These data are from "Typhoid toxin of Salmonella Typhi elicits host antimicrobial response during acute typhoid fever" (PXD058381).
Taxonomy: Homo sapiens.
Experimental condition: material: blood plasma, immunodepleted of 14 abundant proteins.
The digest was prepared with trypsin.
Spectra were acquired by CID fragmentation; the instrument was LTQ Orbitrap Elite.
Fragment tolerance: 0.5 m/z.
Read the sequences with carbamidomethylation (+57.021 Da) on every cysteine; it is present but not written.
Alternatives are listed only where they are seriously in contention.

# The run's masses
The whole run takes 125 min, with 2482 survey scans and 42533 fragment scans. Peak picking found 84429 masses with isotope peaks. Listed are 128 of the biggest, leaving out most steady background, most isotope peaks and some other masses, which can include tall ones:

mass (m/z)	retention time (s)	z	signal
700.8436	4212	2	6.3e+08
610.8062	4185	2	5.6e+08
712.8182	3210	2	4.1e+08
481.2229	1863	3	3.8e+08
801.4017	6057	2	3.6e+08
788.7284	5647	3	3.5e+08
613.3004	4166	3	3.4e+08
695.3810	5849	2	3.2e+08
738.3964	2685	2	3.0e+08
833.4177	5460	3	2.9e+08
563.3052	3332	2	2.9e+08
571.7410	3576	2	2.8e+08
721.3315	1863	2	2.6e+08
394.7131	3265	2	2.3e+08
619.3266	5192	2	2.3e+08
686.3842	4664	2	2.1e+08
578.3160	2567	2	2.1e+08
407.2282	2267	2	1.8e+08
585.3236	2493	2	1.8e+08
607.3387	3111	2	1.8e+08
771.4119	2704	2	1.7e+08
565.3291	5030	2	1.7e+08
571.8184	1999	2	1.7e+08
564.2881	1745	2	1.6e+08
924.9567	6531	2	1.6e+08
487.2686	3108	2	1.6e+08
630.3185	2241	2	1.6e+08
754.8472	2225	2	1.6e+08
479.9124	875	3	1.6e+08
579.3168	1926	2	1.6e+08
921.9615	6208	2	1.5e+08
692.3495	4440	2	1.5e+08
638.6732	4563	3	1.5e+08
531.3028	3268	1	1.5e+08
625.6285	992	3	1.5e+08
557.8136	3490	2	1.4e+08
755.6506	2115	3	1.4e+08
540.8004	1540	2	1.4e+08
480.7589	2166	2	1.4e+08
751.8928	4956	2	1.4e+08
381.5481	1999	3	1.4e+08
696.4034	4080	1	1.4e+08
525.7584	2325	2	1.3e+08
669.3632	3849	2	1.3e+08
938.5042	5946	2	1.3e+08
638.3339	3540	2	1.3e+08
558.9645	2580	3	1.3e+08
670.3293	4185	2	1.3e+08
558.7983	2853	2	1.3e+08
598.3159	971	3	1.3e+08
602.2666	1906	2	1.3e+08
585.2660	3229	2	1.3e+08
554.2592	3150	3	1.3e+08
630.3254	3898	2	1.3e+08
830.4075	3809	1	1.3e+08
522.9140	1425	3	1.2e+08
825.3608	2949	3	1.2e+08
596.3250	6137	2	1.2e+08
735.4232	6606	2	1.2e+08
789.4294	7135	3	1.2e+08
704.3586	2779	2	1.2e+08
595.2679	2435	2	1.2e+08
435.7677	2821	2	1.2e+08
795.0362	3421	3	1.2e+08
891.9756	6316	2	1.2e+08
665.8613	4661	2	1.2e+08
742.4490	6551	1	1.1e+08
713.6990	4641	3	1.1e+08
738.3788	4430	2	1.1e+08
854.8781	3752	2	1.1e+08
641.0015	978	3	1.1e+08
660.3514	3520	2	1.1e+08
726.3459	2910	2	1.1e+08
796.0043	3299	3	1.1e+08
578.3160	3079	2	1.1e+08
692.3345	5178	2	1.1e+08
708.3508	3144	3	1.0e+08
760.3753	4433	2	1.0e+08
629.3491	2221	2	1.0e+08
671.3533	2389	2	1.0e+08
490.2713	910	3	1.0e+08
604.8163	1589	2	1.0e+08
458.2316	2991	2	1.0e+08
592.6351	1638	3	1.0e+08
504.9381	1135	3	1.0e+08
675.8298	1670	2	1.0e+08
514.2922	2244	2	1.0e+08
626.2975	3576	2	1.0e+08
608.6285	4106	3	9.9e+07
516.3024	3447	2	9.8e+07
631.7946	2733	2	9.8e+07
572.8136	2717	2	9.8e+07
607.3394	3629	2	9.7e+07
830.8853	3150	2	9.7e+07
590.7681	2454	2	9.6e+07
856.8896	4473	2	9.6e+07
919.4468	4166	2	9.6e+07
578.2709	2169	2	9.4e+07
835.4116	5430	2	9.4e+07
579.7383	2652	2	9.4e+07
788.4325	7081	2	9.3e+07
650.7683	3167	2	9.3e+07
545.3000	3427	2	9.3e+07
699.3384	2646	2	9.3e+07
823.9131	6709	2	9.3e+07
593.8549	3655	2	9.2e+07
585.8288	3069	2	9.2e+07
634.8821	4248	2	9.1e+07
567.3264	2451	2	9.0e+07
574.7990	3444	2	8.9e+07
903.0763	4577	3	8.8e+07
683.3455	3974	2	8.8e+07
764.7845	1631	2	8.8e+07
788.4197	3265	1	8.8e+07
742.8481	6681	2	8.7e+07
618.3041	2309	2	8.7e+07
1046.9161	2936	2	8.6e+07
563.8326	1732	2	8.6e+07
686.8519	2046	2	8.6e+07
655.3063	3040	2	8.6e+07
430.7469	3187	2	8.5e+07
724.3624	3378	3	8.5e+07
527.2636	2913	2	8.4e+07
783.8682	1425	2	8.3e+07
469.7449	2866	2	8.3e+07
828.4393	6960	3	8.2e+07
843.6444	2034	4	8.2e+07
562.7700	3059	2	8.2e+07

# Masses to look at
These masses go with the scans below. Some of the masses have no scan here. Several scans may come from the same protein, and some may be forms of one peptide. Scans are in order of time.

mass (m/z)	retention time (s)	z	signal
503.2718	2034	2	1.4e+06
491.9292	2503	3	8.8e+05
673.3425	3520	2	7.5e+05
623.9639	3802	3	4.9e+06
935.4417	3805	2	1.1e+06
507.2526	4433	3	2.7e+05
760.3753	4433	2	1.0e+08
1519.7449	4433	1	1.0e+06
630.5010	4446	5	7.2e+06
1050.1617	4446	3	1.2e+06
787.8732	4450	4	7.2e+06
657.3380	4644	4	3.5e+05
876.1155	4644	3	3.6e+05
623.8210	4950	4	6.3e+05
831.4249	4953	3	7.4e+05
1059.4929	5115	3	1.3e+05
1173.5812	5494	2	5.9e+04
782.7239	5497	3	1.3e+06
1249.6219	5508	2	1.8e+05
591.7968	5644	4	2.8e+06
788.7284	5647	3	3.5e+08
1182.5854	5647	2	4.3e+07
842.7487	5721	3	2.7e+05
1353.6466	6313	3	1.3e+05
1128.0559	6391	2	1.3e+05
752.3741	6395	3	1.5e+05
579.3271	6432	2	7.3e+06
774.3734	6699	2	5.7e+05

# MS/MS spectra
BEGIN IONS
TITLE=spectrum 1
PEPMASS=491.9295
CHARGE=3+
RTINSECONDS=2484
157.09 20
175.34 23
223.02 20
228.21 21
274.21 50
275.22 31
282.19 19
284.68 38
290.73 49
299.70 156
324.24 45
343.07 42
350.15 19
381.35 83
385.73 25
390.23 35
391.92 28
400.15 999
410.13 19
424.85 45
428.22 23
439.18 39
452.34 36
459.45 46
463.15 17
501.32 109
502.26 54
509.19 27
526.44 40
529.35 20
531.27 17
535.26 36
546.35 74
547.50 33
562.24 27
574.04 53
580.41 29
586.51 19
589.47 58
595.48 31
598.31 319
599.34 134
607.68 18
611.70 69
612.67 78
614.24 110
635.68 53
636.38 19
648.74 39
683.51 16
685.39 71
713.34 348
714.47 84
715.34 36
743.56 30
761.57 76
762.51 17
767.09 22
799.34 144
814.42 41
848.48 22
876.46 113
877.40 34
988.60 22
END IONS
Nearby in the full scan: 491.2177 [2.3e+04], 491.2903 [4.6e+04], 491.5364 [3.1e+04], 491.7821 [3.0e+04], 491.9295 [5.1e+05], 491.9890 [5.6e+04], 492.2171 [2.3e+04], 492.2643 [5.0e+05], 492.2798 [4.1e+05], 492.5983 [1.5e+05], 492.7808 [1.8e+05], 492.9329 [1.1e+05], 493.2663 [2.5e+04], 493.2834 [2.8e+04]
Best hit: [Formyl]-GDKVWVYPPEKK
P(correct): 90%
Assigned peaks: y5++ (299.70); y6++ (381.35); a4 (400.15); b4 (428.22); y4 (501.32); y5-H2O (580.41); y5 (598.31); y5 isotope (599.34); b5 (614.24); b6 (713.34); b6 isotope (714.47); b7 (876.46); b7 isotope (877.40)

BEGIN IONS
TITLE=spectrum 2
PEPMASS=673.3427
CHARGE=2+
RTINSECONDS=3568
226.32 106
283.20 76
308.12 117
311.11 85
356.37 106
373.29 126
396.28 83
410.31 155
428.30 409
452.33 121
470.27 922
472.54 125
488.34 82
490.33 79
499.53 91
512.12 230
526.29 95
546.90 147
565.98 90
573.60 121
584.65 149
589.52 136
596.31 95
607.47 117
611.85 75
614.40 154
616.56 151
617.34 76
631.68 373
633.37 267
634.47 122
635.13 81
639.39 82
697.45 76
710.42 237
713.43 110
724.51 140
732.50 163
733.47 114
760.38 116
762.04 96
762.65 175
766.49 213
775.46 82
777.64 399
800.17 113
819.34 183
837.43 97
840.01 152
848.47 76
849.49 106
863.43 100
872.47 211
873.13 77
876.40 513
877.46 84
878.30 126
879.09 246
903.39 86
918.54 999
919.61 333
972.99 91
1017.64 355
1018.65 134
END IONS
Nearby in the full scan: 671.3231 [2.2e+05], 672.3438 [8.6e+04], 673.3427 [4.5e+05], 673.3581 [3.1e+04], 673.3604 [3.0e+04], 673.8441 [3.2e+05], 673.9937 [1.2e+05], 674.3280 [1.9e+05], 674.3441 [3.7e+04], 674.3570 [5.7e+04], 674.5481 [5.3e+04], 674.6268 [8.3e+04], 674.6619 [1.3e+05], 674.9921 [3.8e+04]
Compared with scan 1, this peptide measures about 128.10 Da lighter. Recurring here: that scan's b4, b5, b6 and b7. Moved by the same mass: scan 1's y4 to 373.29 (y3 here), y5 to 470.27 (y4 here).
Best hit: [Formyl]-GDKVWVYPPEK
P(correct): 80%
Lower-ranked matches: other, probability 20%
Assigned peaks: b3-H2O (311.11); y3 (373.29); b4-H2O (410.31); b4 (428.30); y4-H2O (452.33); y4 (470.27); y9++ (573.60); b5-H2O (596.31); b5 (614.40); y5 (633.37); y5 isotope (634.47); b6 (713.43); y6 (732.50); a7 (848.47); b7 (876.40); b7 isotope (877.46); y7 (918.54); y7 isotope (919.61); y8 (1017.64); y8 isotope (1018.65)

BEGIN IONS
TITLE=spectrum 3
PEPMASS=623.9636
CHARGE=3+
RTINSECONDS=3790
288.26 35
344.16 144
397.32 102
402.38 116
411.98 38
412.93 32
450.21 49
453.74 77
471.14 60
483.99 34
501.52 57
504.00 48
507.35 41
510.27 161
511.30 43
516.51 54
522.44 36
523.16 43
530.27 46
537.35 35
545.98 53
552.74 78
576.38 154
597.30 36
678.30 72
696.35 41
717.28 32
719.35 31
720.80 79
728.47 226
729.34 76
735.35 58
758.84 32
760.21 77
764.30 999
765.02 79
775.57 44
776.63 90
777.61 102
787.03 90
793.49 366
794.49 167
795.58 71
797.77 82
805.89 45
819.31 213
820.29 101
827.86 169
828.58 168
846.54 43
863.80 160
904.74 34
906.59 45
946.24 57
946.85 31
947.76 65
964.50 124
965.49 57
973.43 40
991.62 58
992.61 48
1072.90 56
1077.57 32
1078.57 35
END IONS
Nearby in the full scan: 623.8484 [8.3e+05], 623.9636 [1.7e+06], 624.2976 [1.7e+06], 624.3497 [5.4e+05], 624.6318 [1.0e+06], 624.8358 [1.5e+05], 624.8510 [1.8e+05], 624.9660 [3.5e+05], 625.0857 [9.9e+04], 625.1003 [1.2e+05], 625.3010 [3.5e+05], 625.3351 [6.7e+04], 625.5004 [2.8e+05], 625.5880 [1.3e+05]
Best hit: SGAQATW[Dioxidation]TELPWPHEK
P(correct): 85%
Lower-ranked matches: other, probability 15%
Assigned peaks: b4 (344.16); y6++ or b5-H2O (397.32); y4 (510.27); y4 isotope (511.30); y14+++ (576.38); y5 (696.35); b7-NH3 (717.28); y11++ (728.47); y12++ (764.30); y6 (793.49); y6 isotope (794.49); b14++ (797.77); y13++ (827.86); y14++ (863.80); y7 (906.59); b9 (964.50); b9 isotope (965.49); b10 (1077.57)

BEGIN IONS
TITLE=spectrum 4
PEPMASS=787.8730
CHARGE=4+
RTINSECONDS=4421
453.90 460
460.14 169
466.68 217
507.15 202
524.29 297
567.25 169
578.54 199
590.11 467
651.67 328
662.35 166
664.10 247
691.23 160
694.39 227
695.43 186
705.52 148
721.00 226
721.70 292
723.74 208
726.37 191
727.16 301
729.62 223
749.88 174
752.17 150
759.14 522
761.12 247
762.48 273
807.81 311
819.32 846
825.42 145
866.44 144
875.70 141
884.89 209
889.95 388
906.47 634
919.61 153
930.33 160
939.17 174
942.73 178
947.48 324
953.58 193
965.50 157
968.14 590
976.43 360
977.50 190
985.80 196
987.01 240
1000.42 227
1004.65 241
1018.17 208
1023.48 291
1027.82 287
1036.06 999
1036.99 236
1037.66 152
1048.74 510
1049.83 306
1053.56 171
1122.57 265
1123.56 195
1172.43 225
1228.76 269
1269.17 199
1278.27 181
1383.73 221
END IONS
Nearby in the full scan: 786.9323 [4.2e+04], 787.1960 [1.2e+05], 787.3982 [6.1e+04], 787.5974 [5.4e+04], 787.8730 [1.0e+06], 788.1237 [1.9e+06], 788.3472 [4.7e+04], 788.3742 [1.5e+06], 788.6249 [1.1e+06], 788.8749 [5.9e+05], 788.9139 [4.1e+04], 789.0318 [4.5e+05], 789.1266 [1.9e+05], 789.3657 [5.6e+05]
Best hit: CSPHLVLSALTSDNHGATYAFSGTHYWR
P(correct): 99%
Assigned peaks: y7++ (453.90); y3 (524.29); y15+++ or b11++ (590.11); y18+++ or b13++ (691.23); b6 (694.39); y13++ (759.14); y5 (762.48); y6 (819.32); y15++ (884.89); y24+++ (889.95); y7 (906.47); b9-H2O (947.48); b9 (965.50); y26+++ (968.14); y17++ (985.80); y18++ (1036.06); b20++ (1048.74); y8 (1053.56)

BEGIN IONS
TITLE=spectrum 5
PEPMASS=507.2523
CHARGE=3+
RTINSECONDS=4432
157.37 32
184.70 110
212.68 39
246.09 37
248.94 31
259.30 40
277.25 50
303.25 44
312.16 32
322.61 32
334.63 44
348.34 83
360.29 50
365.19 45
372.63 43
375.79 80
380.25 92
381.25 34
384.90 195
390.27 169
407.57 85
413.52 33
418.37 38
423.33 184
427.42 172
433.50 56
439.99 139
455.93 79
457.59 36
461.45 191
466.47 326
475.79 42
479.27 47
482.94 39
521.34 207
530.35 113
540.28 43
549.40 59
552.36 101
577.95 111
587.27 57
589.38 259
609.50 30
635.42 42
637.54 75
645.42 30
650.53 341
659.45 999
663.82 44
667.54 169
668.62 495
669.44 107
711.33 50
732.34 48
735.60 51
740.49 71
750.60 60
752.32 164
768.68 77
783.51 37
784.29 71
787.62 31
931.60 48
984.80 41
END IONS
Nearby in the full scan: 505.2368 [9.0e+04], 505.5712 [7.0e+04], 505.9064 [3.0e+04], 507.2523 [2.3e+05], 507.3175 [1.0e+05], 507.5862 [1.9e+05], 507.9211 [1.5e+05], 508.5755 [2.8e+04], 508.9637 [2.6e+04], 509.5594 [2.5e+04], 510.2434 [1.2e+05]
Best hit: ALYLQYTDETFR
P(correct): 99%
Assigned peaks: b3 (348.34); y6++ (384.90); y3 (423.33); b7++ (427.42); b4 (461.45); y7++ (466.47); y8-H2O++ (521.34); y8++ (530.35); b9++ (549.40); y4 (552.36); y9-H2O++ (577.95); b5 (589.38); y10-H2O++ (659.45); y5 (667.54); y10++ (668.62); b6 (752.32); y7 (931.60)

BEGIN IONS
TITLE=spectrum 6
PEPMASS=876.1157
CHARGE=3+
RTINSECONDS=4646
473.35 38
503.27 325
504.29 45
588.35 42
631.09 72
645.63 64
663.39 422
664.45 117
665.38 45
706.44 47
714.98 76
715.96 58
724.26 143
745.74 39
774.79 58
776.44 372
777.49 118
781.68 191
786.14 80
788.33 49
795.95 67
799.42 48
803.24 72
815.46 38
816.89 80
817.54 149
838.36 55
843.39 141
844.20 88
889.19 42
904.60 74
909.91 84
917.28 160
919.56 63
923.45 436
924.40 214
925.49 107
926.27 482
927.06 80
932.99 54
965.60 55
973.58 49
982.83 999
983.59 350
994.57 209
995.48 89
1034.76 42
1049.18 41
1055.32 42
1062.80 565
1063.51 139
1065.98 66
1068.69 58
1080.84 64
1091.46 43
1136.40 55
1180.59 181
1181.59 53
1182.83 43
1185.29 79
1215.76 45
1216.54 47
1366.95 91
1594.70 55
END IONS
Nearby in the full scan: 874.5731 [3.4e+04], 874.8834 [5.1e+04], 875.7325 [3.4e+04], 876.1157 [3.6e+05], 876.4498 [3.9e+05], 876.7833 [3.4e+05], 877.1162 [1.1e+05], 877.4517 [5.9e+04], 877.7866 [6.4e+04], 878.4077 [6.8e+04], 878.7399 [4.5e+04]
Best hit: KEVGTPHGIILDSVDAAFICPGSSR
P(correct): 99%
Assigned peaks: y5 (503.27); y5 isotope (504.29); b12++ (631.09); y6 (663.39); y6 isotope (664.45); b14-H2O++ (714.98); b14++ (724.26); y7 (776.44); y7 isotope (777.49); b15++ (781.68); b16++ (816.89); b18-H2O++ (917.28); b9 (919.56); y8 (923.45); y8 isotope (924.40); b18++ (926.27); b19-H2O++ (973.58); b19++ (982.83); y9 (994.57); y9 isotope (995.48); b20++ (1062.80); y11 (1180.59); y11 isotope (1181.59); y23++ (1185.29); y15 (1594.70)

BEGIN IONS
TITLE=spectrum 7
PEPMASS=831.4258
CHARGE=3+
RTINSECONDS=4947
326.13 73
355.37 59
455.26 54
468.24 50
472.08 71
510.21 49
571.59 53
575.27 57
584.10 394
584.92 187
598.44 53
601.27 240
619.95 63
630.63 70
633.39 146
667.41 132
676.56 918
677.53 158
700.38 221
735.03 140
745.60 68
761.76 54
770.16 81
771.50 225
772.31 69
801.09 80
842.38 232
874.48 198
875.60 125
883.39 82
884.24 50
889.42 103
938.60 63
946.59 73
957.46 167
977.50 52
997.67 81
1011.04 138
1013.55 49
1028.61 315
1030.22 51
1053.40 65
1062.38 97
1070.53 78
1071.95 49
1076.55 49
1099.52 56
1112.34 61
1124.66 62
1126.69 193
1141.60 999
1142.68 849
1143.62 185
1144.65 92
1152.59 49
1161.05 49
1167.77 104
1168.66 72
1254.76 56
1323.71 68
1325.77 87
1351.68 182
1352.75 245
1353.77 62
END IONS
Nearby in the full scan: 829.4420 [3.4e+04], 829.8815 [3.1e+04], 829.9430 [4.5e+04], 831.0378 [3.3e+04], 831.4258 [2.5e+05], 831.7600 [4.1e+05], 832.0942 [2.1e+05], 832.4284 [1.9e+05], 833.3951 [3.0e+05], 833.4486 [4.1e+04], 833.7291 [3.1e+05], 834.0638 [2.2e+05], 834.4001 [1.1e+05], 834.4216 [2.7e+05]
Best hit: KLLQDEFPGIPSPLDAAVECHR
P(correct): 99%
Assigned peaks: b3 (355.37); y3-NH3 (455.26); b5 (598.44); y4 (601.27); b11++ (619.95); y12-H2O++ (667.41); y12++ (676.56); y5 (700.38); y6 (771.50); y6 isotope (772.31); y7 (842.38); b7 (874.48); b7 isotope (875.60); y16++ (883.39); b18++ (946.59); y8 (957.46); b19++ (1011.04); b9 (1028.61); y9 (1070.53); b10-NH3 (1124.66); b10 (1141.60); b10 isotope (1142.68); y10 (1167.77); y10 isotope (1168.66); y11 (1254.76); b12 (1325.77); y12 (1351.68)

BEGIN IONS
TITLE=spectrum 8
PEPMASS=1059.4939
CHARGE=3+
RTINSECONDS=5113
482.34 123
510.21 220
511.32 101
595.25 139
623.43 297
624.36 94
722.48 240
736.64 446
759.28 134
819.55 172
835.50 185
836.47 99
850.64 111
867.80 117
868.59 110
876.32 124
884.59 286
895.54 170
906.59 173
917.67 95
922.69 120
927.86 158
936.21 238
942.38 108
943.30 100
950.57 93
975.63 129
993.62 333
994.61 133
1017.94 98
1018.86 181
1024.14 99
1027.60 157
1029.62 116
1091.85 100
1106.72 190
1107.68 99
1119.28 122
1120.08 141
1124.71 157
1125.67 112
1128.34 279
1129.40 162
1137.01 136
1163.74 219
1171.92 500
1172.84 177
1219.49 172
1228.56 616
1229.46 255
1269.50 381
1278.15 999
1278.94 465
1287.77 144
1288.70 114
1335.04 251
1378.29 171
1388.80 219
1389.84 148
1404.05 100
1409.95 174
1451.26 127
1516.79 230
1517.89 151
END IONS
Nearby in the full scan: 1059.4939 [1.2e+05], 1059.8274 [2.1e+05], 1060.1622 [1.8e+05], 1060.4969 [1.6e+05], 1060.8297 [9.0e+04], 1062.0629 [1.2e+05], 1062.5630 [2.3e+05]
Against scan 4, the neutral mass is about 28.00 Da heavier. The peaks in common include that scan's y6, y7 and y15++. Shifted by that mass: that scan's b6 to 722.48, b9 to 993.62.
Best hit: [Formyl]-CSPHLVLSALTSDNHGATYAFSGTHYWR
P(correct): 80%
Lower-ranked matches: CS[Formyl]PHLVLSALTSDNHGATYAFSGTHYWR, probability 5%; other, probability 15%
Same sequence; the site is what is uncertain.
Assigned peaks under the best match: a4 (482.34); b5 (623.43); b5 isotope (624.36); b6 (722.48); y6 (819.55); b7 (835.50); b7 isotope (836.47); b16-H2O++ (850.64); y15++ (884.59); y7 (906.59); b8 (922.69); y16++ (942.38); b9-H2O (975.63); b9 (993.62); b9 isotope (994.61); b10 (1106.72); y9 (1124.71); y9 isotope (1125.67); y20++ (1128.34); y21++ (1171.92); y22++ (1228.56); y10 (1287.77); y10 isotope (1288.70); y11 (1388.80); y11 isotope (1389.84); b13 (1409.95); y26++ (1451.26); y13 (1516.79); y13 isotope (1517.89)

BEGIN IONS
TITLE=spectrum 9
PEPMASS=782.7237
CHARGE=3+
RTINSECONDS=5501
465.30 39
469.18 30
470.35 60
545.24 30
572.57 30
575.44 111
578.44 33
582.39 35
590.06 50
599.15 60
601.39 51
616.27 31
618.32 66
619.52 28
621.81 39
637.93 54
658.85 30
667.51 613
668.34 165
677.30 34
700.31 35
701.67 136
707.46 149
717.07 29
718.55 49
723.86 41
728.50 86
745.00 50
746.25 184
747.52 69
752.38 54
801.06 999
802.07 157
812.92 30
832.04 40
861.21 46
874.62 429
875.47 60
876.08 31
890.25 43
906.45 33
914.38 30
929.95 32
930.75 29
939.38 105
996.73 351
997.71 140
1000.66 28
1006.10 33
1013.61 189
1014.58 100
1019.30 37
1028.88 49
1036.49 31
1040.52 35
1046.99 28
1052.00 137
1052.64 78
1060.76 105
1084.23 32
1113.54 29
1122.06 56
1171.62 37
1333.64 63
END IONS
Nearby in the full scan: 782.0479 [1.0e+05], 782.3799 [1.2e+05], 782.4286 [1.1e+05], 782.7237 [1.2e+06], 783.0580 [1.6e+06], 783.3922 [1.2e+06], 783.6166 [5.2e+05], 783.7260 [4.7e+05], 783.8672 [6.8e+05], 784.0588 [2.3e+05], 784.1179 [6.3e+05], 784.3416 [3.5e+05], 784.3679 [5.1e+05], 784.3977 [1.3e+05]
Best hit: LLQDEFPGIPSPLD[Dehydrated]AAVECHR
P(correct): 85%
Lower-ranked matches: other, probability 15%
Assigned peaks: y10++ (575.44); y12++ (667.51); y5 (700.31); y19-H2O+++ or y19-NH3+++ (701.67); y19+++ (707.46); y13++ (723.86); b6-H2O (728.50); b6 (746.25); y14++ (752.38); y15++ (801.06); y16++ (874.62); y8 (939.38); y18++ (996.73); b9 (1013.61); b9 isotope (1014.58); y19++ (1060.76); y12 (1333.64)

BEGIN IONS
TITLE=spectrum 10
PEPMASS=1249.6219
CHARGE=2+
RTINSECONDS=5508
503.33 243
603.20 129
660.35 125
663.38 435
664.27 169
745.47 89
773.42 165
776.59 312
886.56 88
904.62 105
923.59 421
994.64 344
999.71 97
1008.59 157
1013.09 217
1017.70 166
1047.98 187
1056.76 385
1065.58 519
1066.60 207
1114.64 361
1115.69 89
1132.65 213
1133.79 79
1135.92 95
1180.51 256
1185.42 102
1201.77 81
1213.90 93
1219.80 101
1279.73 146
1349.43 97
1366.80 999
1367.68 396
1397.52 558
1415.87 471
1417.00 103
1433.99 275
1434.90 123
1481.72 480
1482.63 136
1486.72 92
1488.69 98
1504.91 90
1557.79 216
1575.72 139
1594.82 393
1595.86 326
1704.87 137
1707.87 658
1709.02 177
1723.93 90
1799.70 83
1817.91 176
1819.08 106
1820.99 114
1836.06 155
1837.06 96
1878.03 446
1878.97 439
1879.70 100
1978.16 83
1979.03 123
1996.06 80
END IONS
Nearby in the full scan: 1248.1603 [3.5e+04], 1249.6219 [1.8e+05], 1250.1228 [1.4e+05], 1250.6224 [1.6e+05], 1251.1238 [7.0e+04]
Against scan 6, the neutral mass is about 128.10 Da lighter. Shared peaks include scan 6's y5, y6, y7, y8, y9, y11, y15 and y23++.
Best hit: EVGTPHGIILDSVDAAFICPGSSR
P(correct): 99%
Assigned peaks: y5 (503.33); b7-H2O (660.35); y6 (663.38); y6 isotope (664.27); b8-H2O (773.42); y7 (776.59); b9-H2O (886.56); b9 (904.62); y8 (923.59); y9 (994.64); b10-H2O (999.71); b10 (1017.70); y20++ (1056.76); y10 (1065.58); y10 isotope (1066.60); b11-H2O (1114.64); b11-H2O isotope (1115.69); b11 (1132.65); b11 isotope (1133.79); y22++ (1135.92); y11 (1180.51); y23++ (1185.42); b12-H2O (1201.77); b12 (1219.80); y12 (1279.73); y13 (1366.80); y13 isotope (1367.68); b14-H2O (1415.87); b14-H2O isotope (1417.00); y14 (1481.72); y14 isotope (1482.63); b15 (1504.91); b16-H2O (1557.79); y15 (1594.82); y15 isotope (1595.86); b17-H2O (1704.87); y16 (1707.87); y16 isotope (1709.02); y17 (1820.99); b18 (1836.06); b18 isotope (1837.06); y18 (1878.03); y18 isotope (1878.97); b19 (1996.06)

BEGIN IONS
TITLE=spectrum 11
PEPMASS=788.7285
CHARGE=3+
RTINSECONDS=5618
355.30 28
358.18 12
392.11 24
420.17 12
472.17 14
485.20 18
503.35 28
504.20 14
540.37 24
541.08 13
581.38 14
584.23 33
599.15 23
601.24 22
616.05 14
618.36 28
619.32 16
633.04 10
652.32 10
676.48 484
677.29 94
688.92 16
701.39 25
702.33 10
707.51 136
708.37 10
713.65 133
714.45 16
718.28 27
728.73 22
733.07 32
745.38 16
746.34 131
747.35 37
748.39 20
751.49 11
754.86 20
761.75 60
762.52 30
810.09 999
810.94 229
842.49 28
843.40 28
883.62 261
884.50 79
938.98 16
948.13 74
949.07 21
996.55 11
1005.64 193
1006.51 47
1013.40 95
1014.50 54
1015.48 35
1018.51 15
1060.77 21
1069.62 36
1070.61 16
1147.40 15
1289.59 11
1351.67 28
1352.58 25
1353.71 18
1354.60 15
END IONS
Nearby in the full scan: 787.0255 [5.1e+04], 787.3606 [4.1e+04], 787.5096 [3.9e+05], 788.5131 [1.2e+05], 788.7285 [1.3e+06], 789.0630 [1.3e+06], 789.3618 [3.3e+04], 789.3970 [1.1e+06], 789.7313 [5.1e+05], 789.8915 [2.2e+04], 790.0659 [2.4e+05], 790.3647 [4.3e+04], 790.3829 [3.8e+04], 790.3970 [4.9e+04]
Against scan 9, the neutral mass is about 18.01 Da heavier. The peaks in common include that scan's b6 and b9. Moved by the same mass, divided by the ion's charge: scan 9's y12 to 1351.67, y12++ to 676.48, y13++ to 733.07, y15++ to 810.09, y16++ to 883.62.
Best hit: LLQDEFPGIPSPLDAAVECHR
P(correct): 99%
Assigned peaks: b3 (355.30); y4 (601.24); y12++ (676.48); y19-H2O+++ (707.51); y19+++ (713.65); y13++ (733.07); b6 (746.34); b6 isotope (747.35); y15++ (810.09); y7 (842.49); y16++ (883.62); y17++ (948.13); y18++ (1005.64); b9 (1013.40); b9 isotope (1014.50); y19++ (1069.62); y12 (1351.67); y12 isotope (1352.58)

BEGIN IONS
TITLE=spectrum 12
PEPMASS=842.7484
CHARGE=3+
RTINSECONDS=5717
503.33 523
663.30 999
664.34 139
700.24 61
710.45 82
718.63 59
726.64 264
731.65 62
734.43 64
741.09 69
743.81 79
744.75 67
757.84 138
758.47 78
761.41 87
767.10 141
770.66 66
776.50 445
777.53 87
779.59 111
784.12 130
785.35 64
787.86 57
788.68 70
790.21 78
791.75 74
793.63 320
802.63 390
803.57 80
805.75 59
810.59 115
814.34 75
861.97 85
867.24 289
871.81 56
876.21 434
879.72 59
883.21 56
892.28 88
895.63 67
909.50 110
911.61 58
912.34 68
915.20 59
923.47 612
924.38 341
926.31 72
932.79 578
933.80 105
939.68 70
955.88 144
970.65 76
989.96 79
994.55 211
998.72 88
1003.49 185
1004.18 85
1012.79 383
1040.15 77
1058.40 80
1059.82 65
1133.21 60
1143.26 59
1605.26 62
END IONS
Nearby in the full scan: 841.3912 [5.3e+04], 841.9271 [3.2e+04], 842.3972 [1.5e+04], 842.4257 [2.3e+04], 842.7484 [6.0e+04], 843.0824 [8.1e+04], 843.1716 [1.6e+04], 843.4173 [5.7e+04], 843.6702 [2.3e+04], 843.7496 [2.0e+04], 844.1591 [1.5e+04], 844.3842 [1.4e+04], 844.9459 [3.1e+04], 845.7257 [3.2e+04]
Best hit: no confident match

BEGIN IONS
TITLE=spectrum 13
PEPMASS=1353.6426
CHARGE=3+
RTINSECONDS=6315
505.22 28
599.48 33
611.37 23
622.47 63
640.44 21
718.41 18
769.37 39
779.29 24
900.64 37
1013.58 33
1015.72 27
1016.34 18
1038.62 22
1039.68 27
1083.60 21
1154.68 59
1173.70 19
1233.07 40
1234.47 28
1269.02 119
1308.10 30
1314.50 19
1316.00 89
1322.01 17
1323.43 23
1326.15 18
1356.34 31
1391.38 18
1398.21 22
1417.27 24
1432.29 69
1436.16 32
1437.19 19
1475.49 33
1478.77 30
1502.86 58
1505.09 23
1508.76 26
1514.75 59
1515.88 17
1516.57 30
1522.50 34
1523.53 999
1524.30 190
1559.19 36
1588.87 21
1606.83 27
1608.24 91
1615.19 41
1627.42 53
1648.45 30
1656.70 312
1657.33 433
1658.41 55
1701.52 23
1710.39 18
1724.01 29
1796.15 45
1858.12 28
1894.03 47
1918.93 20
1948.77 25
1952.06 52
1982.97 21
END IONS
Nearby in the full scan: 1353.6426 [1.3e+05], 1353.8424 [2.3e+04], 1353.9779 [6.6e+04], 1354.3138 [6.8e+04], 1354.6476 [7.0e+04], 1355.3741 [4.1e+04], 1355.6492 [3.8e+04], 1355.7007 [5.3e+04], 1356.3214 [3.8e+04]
Best hit: LLQDEFPGIPSPLDAAVECHRGECQAEGVLFFQGDR isolated at M+1
P(correct): 90%
Assigned peaks: b5 (599.48); y5 (622.47); y6 (769.37); b8 (900.64); b9 (1013.58); y9 (1038.62); y18++ (1083.60); y22++ (1269.02); y35+++ (1316.00); y13-H2O (1508.76); y27++ (1523.53); b29++ (1588.87); y29++ (1608.24); y30++ (1656.70)

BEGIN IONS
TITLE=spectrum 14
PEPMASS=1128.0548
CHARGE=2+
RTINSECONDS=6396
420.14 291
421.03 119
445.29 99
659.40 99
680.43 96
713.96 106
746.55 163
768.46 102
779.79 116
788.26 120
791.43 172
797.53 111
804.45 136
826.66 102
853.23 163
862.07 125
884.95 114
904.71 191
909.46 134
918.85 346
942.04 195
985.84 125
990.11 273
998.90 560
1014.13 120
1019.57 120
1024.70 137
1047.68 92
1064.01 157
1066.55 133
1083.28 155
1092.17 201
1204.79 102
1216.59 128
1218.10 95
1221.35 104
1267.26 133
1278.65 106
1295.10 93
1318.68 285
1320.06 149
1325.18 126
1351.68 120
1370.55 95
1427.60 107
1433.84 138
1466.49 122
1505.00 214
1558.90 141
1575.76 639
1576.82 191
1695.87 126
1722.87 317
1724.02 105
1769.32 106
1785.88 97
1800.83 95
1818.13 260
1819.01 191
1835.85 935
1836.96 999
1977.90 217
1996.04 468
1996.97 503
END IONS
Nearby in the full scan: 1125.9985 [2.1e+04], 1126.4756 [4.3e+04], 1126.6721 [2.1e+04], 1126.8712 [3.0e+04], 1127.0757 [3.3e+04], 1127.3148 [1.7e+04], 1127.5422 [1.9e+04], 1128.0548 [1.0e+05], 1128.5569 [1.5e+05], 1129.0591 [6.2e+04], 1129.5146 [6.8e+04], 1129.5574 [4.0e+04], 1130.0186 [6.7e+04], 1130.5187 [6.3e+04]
Compared with scan 10, this peptide measures about 243.13 Da lighter. The peaks in common include scan 10's b18 and b19. Moved by the same mass, divided by the ion's charge: scan 10's y6 to 420.14 (y4 here), y8 to 680.43 (y6 here), y15 to 1351.68 (y13 here), y22++ to 1014.13 (y20++ here), y23++ to 1064.01 (y21++ here).
Best hit: EVGTPHGIILDSVDAAFICPGS
P(correct): 99%
Assigned peaks: y4 (420.14); y6 (680.43); b8 (791.43); y8-H2O (804.45); b17++ (862.07); b18++ (918.85); b19++ (998.90); y20++ (1014.13); y21++ (1064.01); b13 (1318.68); y13 (1351.68); b14 (1433.84); b16 (1575.76); b16 isotope (1576.82); b17 (1722.87); b17 isotope (1724.02); b18 (1835.85); b18 isotope (1836.96); b19-H2O (1977.90); b19 (1996.04); b19 isotope (1996.97)

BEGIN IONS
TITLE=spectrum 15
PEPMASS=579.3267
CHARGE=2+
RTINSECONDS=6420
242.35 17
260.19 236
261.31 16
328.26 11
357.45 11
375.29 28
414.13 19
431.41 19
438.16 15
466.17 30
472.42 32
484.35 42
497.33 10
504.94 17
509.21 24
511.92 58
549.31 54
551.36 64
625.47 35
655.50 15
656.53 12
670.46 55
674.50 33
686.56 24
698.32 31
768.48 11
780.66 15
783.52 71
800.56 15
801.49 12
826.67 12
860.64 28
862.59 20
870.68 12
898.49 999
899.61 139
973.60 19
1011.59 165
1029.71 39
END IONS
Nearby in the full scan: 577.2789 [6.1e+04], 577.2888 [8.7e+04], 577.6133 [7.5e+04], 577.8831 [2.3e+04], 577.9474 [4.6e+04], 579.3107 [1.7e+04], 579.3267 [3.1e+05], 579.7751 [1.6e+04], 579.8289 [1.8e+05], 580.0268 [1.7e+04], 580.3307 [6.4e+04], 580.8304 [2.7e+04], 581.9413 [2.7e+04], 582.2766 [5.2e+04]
Best hit: [Formyl]-RLWWLDLK
P(correct): 85%
Lower-ranked matches: other, probability 15%
Assigned peaks: y2 (260.19); y3 (375.29); b3 (484.35); b4 (670.46); y5 (674.50); b5 (783.52); y6 (860.64); b6 (898.49); b6 isotope (899.61); b7 (1011.59)

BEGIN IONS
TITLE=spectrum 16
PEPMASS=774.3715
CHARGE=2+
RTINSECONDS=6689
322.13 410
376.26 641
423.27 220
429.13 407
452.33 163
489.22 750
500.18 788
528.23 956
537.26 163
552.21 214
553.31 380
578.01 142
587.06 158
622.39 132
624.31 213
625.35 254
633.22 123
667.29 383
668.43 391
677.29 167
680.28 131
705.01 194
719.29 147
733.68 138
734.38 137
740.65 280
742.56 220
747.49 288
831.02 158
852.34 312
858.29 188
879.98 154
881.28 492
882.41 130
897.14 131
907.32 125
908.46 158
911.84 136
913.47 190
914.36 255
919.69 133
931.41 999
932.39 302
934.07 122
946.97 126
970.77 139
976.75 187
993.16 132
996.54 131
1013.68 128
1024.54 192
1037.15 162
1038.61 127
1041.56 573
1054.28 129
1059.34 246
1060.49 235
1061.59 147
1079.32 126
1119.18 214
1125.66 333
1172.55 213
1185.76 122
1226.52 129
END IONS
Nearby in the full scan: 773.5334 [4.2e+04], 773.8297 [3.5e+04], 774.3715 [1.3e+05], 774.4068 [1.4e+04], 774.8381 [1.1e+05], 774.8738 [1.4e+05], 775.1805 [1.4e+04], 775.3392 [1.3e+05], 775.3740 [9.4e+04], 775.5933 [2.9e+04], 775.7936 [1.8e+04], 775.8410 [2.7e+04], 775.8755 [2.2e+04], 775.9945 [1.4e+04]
Against scan 5, this peptide measures about 27.99 Da heavier. Recurring here: scan 5's y3, y4, y5, y7 and y10++. Shifted by that mass: scan 5's b3 to 376.26, b4 to 489.22.
Best hit: [Formyl]-ALYLQYTDETFR
P(correct): 90%
Assigned peaks: y2 (322.13); b3 (376.26); y3 (423.27); b4 (489.22); y4 (552.21); y5 (667.29); y10++ (668.43); b7 (881.28); b7 isotope (882.41); y7-NH3 (914.36); y7 (931.41); y7 isotope (932.39); b8 (996.54); y8 (1059.34); y9 (1172.55); b10 (1226.52)

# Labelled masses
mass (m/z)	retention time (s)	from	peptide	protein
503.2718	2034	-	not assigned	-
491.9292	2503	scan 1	[Formyl]-GDKVWVYPPEKK	HPX
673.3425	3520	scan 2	[Formyl]-GDKVWVYPPEK (uncertain)	HPX, if the peptide is right
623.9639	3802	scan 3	SGAQATW[Dioxidation]TELPWPHEK	HPX
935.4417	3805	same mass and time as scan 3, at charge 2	SGAQATW[Dioxidation]TELPWPHEK	HPX
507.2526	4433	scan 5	ALYLQYTDETFR	CP
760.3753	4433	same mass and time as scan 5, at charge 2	ALYLQYTDETFR	CP
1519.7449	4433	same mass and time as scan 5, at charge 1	ALYLQYTDETFR	CP
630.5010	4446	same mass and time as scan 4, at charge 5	CSPHLVLSALTSDNHGATYAFSGTHYWR	HPX
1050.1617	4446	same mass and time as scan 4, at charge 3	CSPHLVLSALTSDNHGATYAFSGTHYWR	HPX
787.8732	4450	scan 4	CSPHLVLSALTSDNHGATYAFSGTHYWR	HPX
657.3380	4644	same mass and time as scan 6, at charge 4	KEVGTPHGIILDSVDAAFICPGSSR	HPX
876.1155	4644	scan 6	KEVGTPHGIILDSVDAAFICPGSSR	HPX
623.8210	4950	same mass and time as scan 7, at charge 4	KLLQDEFPGIPSPLDAAVECHR	HPX
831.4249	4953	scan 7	KLLQDEFPGIPSPLDAAVECHR	HPX
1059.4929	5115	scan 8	[Formyl]-CSPHLVLSALTSDNHGATYAFSGTHYWR (site uncertain)	HPX
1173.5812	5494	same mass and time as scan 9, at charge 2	LLQDEFPGIPSPLD[Dehydrated]AAVECHR	HPX
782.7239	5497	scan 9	LLQDEFPGIPSPLD[Dehydrated]AAVECHR	HPX
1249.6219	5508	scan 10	EVGTPHGIILDSVDAAFICPGSSR	HPX
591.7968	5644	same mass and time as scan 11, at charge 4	LLQDEFPGIPSPLDAAVECHR	HPX
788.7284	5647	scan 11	LLQDEFPGIPSPLDAAVECHR	HPX
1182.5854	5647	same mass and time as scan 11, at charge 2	LLQDEFPGIPSPLDAAVECHR	HPX
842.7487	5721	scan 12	not assigned	-
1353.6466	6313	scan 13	LLQDEFPGIPSPLDAAVECHRGECQAEGVLFFQGDR isolated at M+1	HPX
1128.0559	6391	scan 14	EVGTPHGIILDSVDAAFICPGS	HPX
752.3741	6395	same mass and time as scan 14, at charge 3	EVGTPHGIILDSVDAAFICPGS	HPX
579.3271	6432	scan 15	[Formyl]-RLWWLDLK	HPX
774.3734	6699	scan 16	[Formyl]-ALYLQYTDETFR	CP

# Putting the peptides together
- Scans 1, 3, 4, 6, 7, 8, 9, 10, 11, 13, 14 and 15: 10 peptides of Hemopexin (HPX, P02790). These scans cover residues 113-124, 130-166, 257-284, 347-371 and 379-402 of its 462 residues. Scan 2 may belong here too.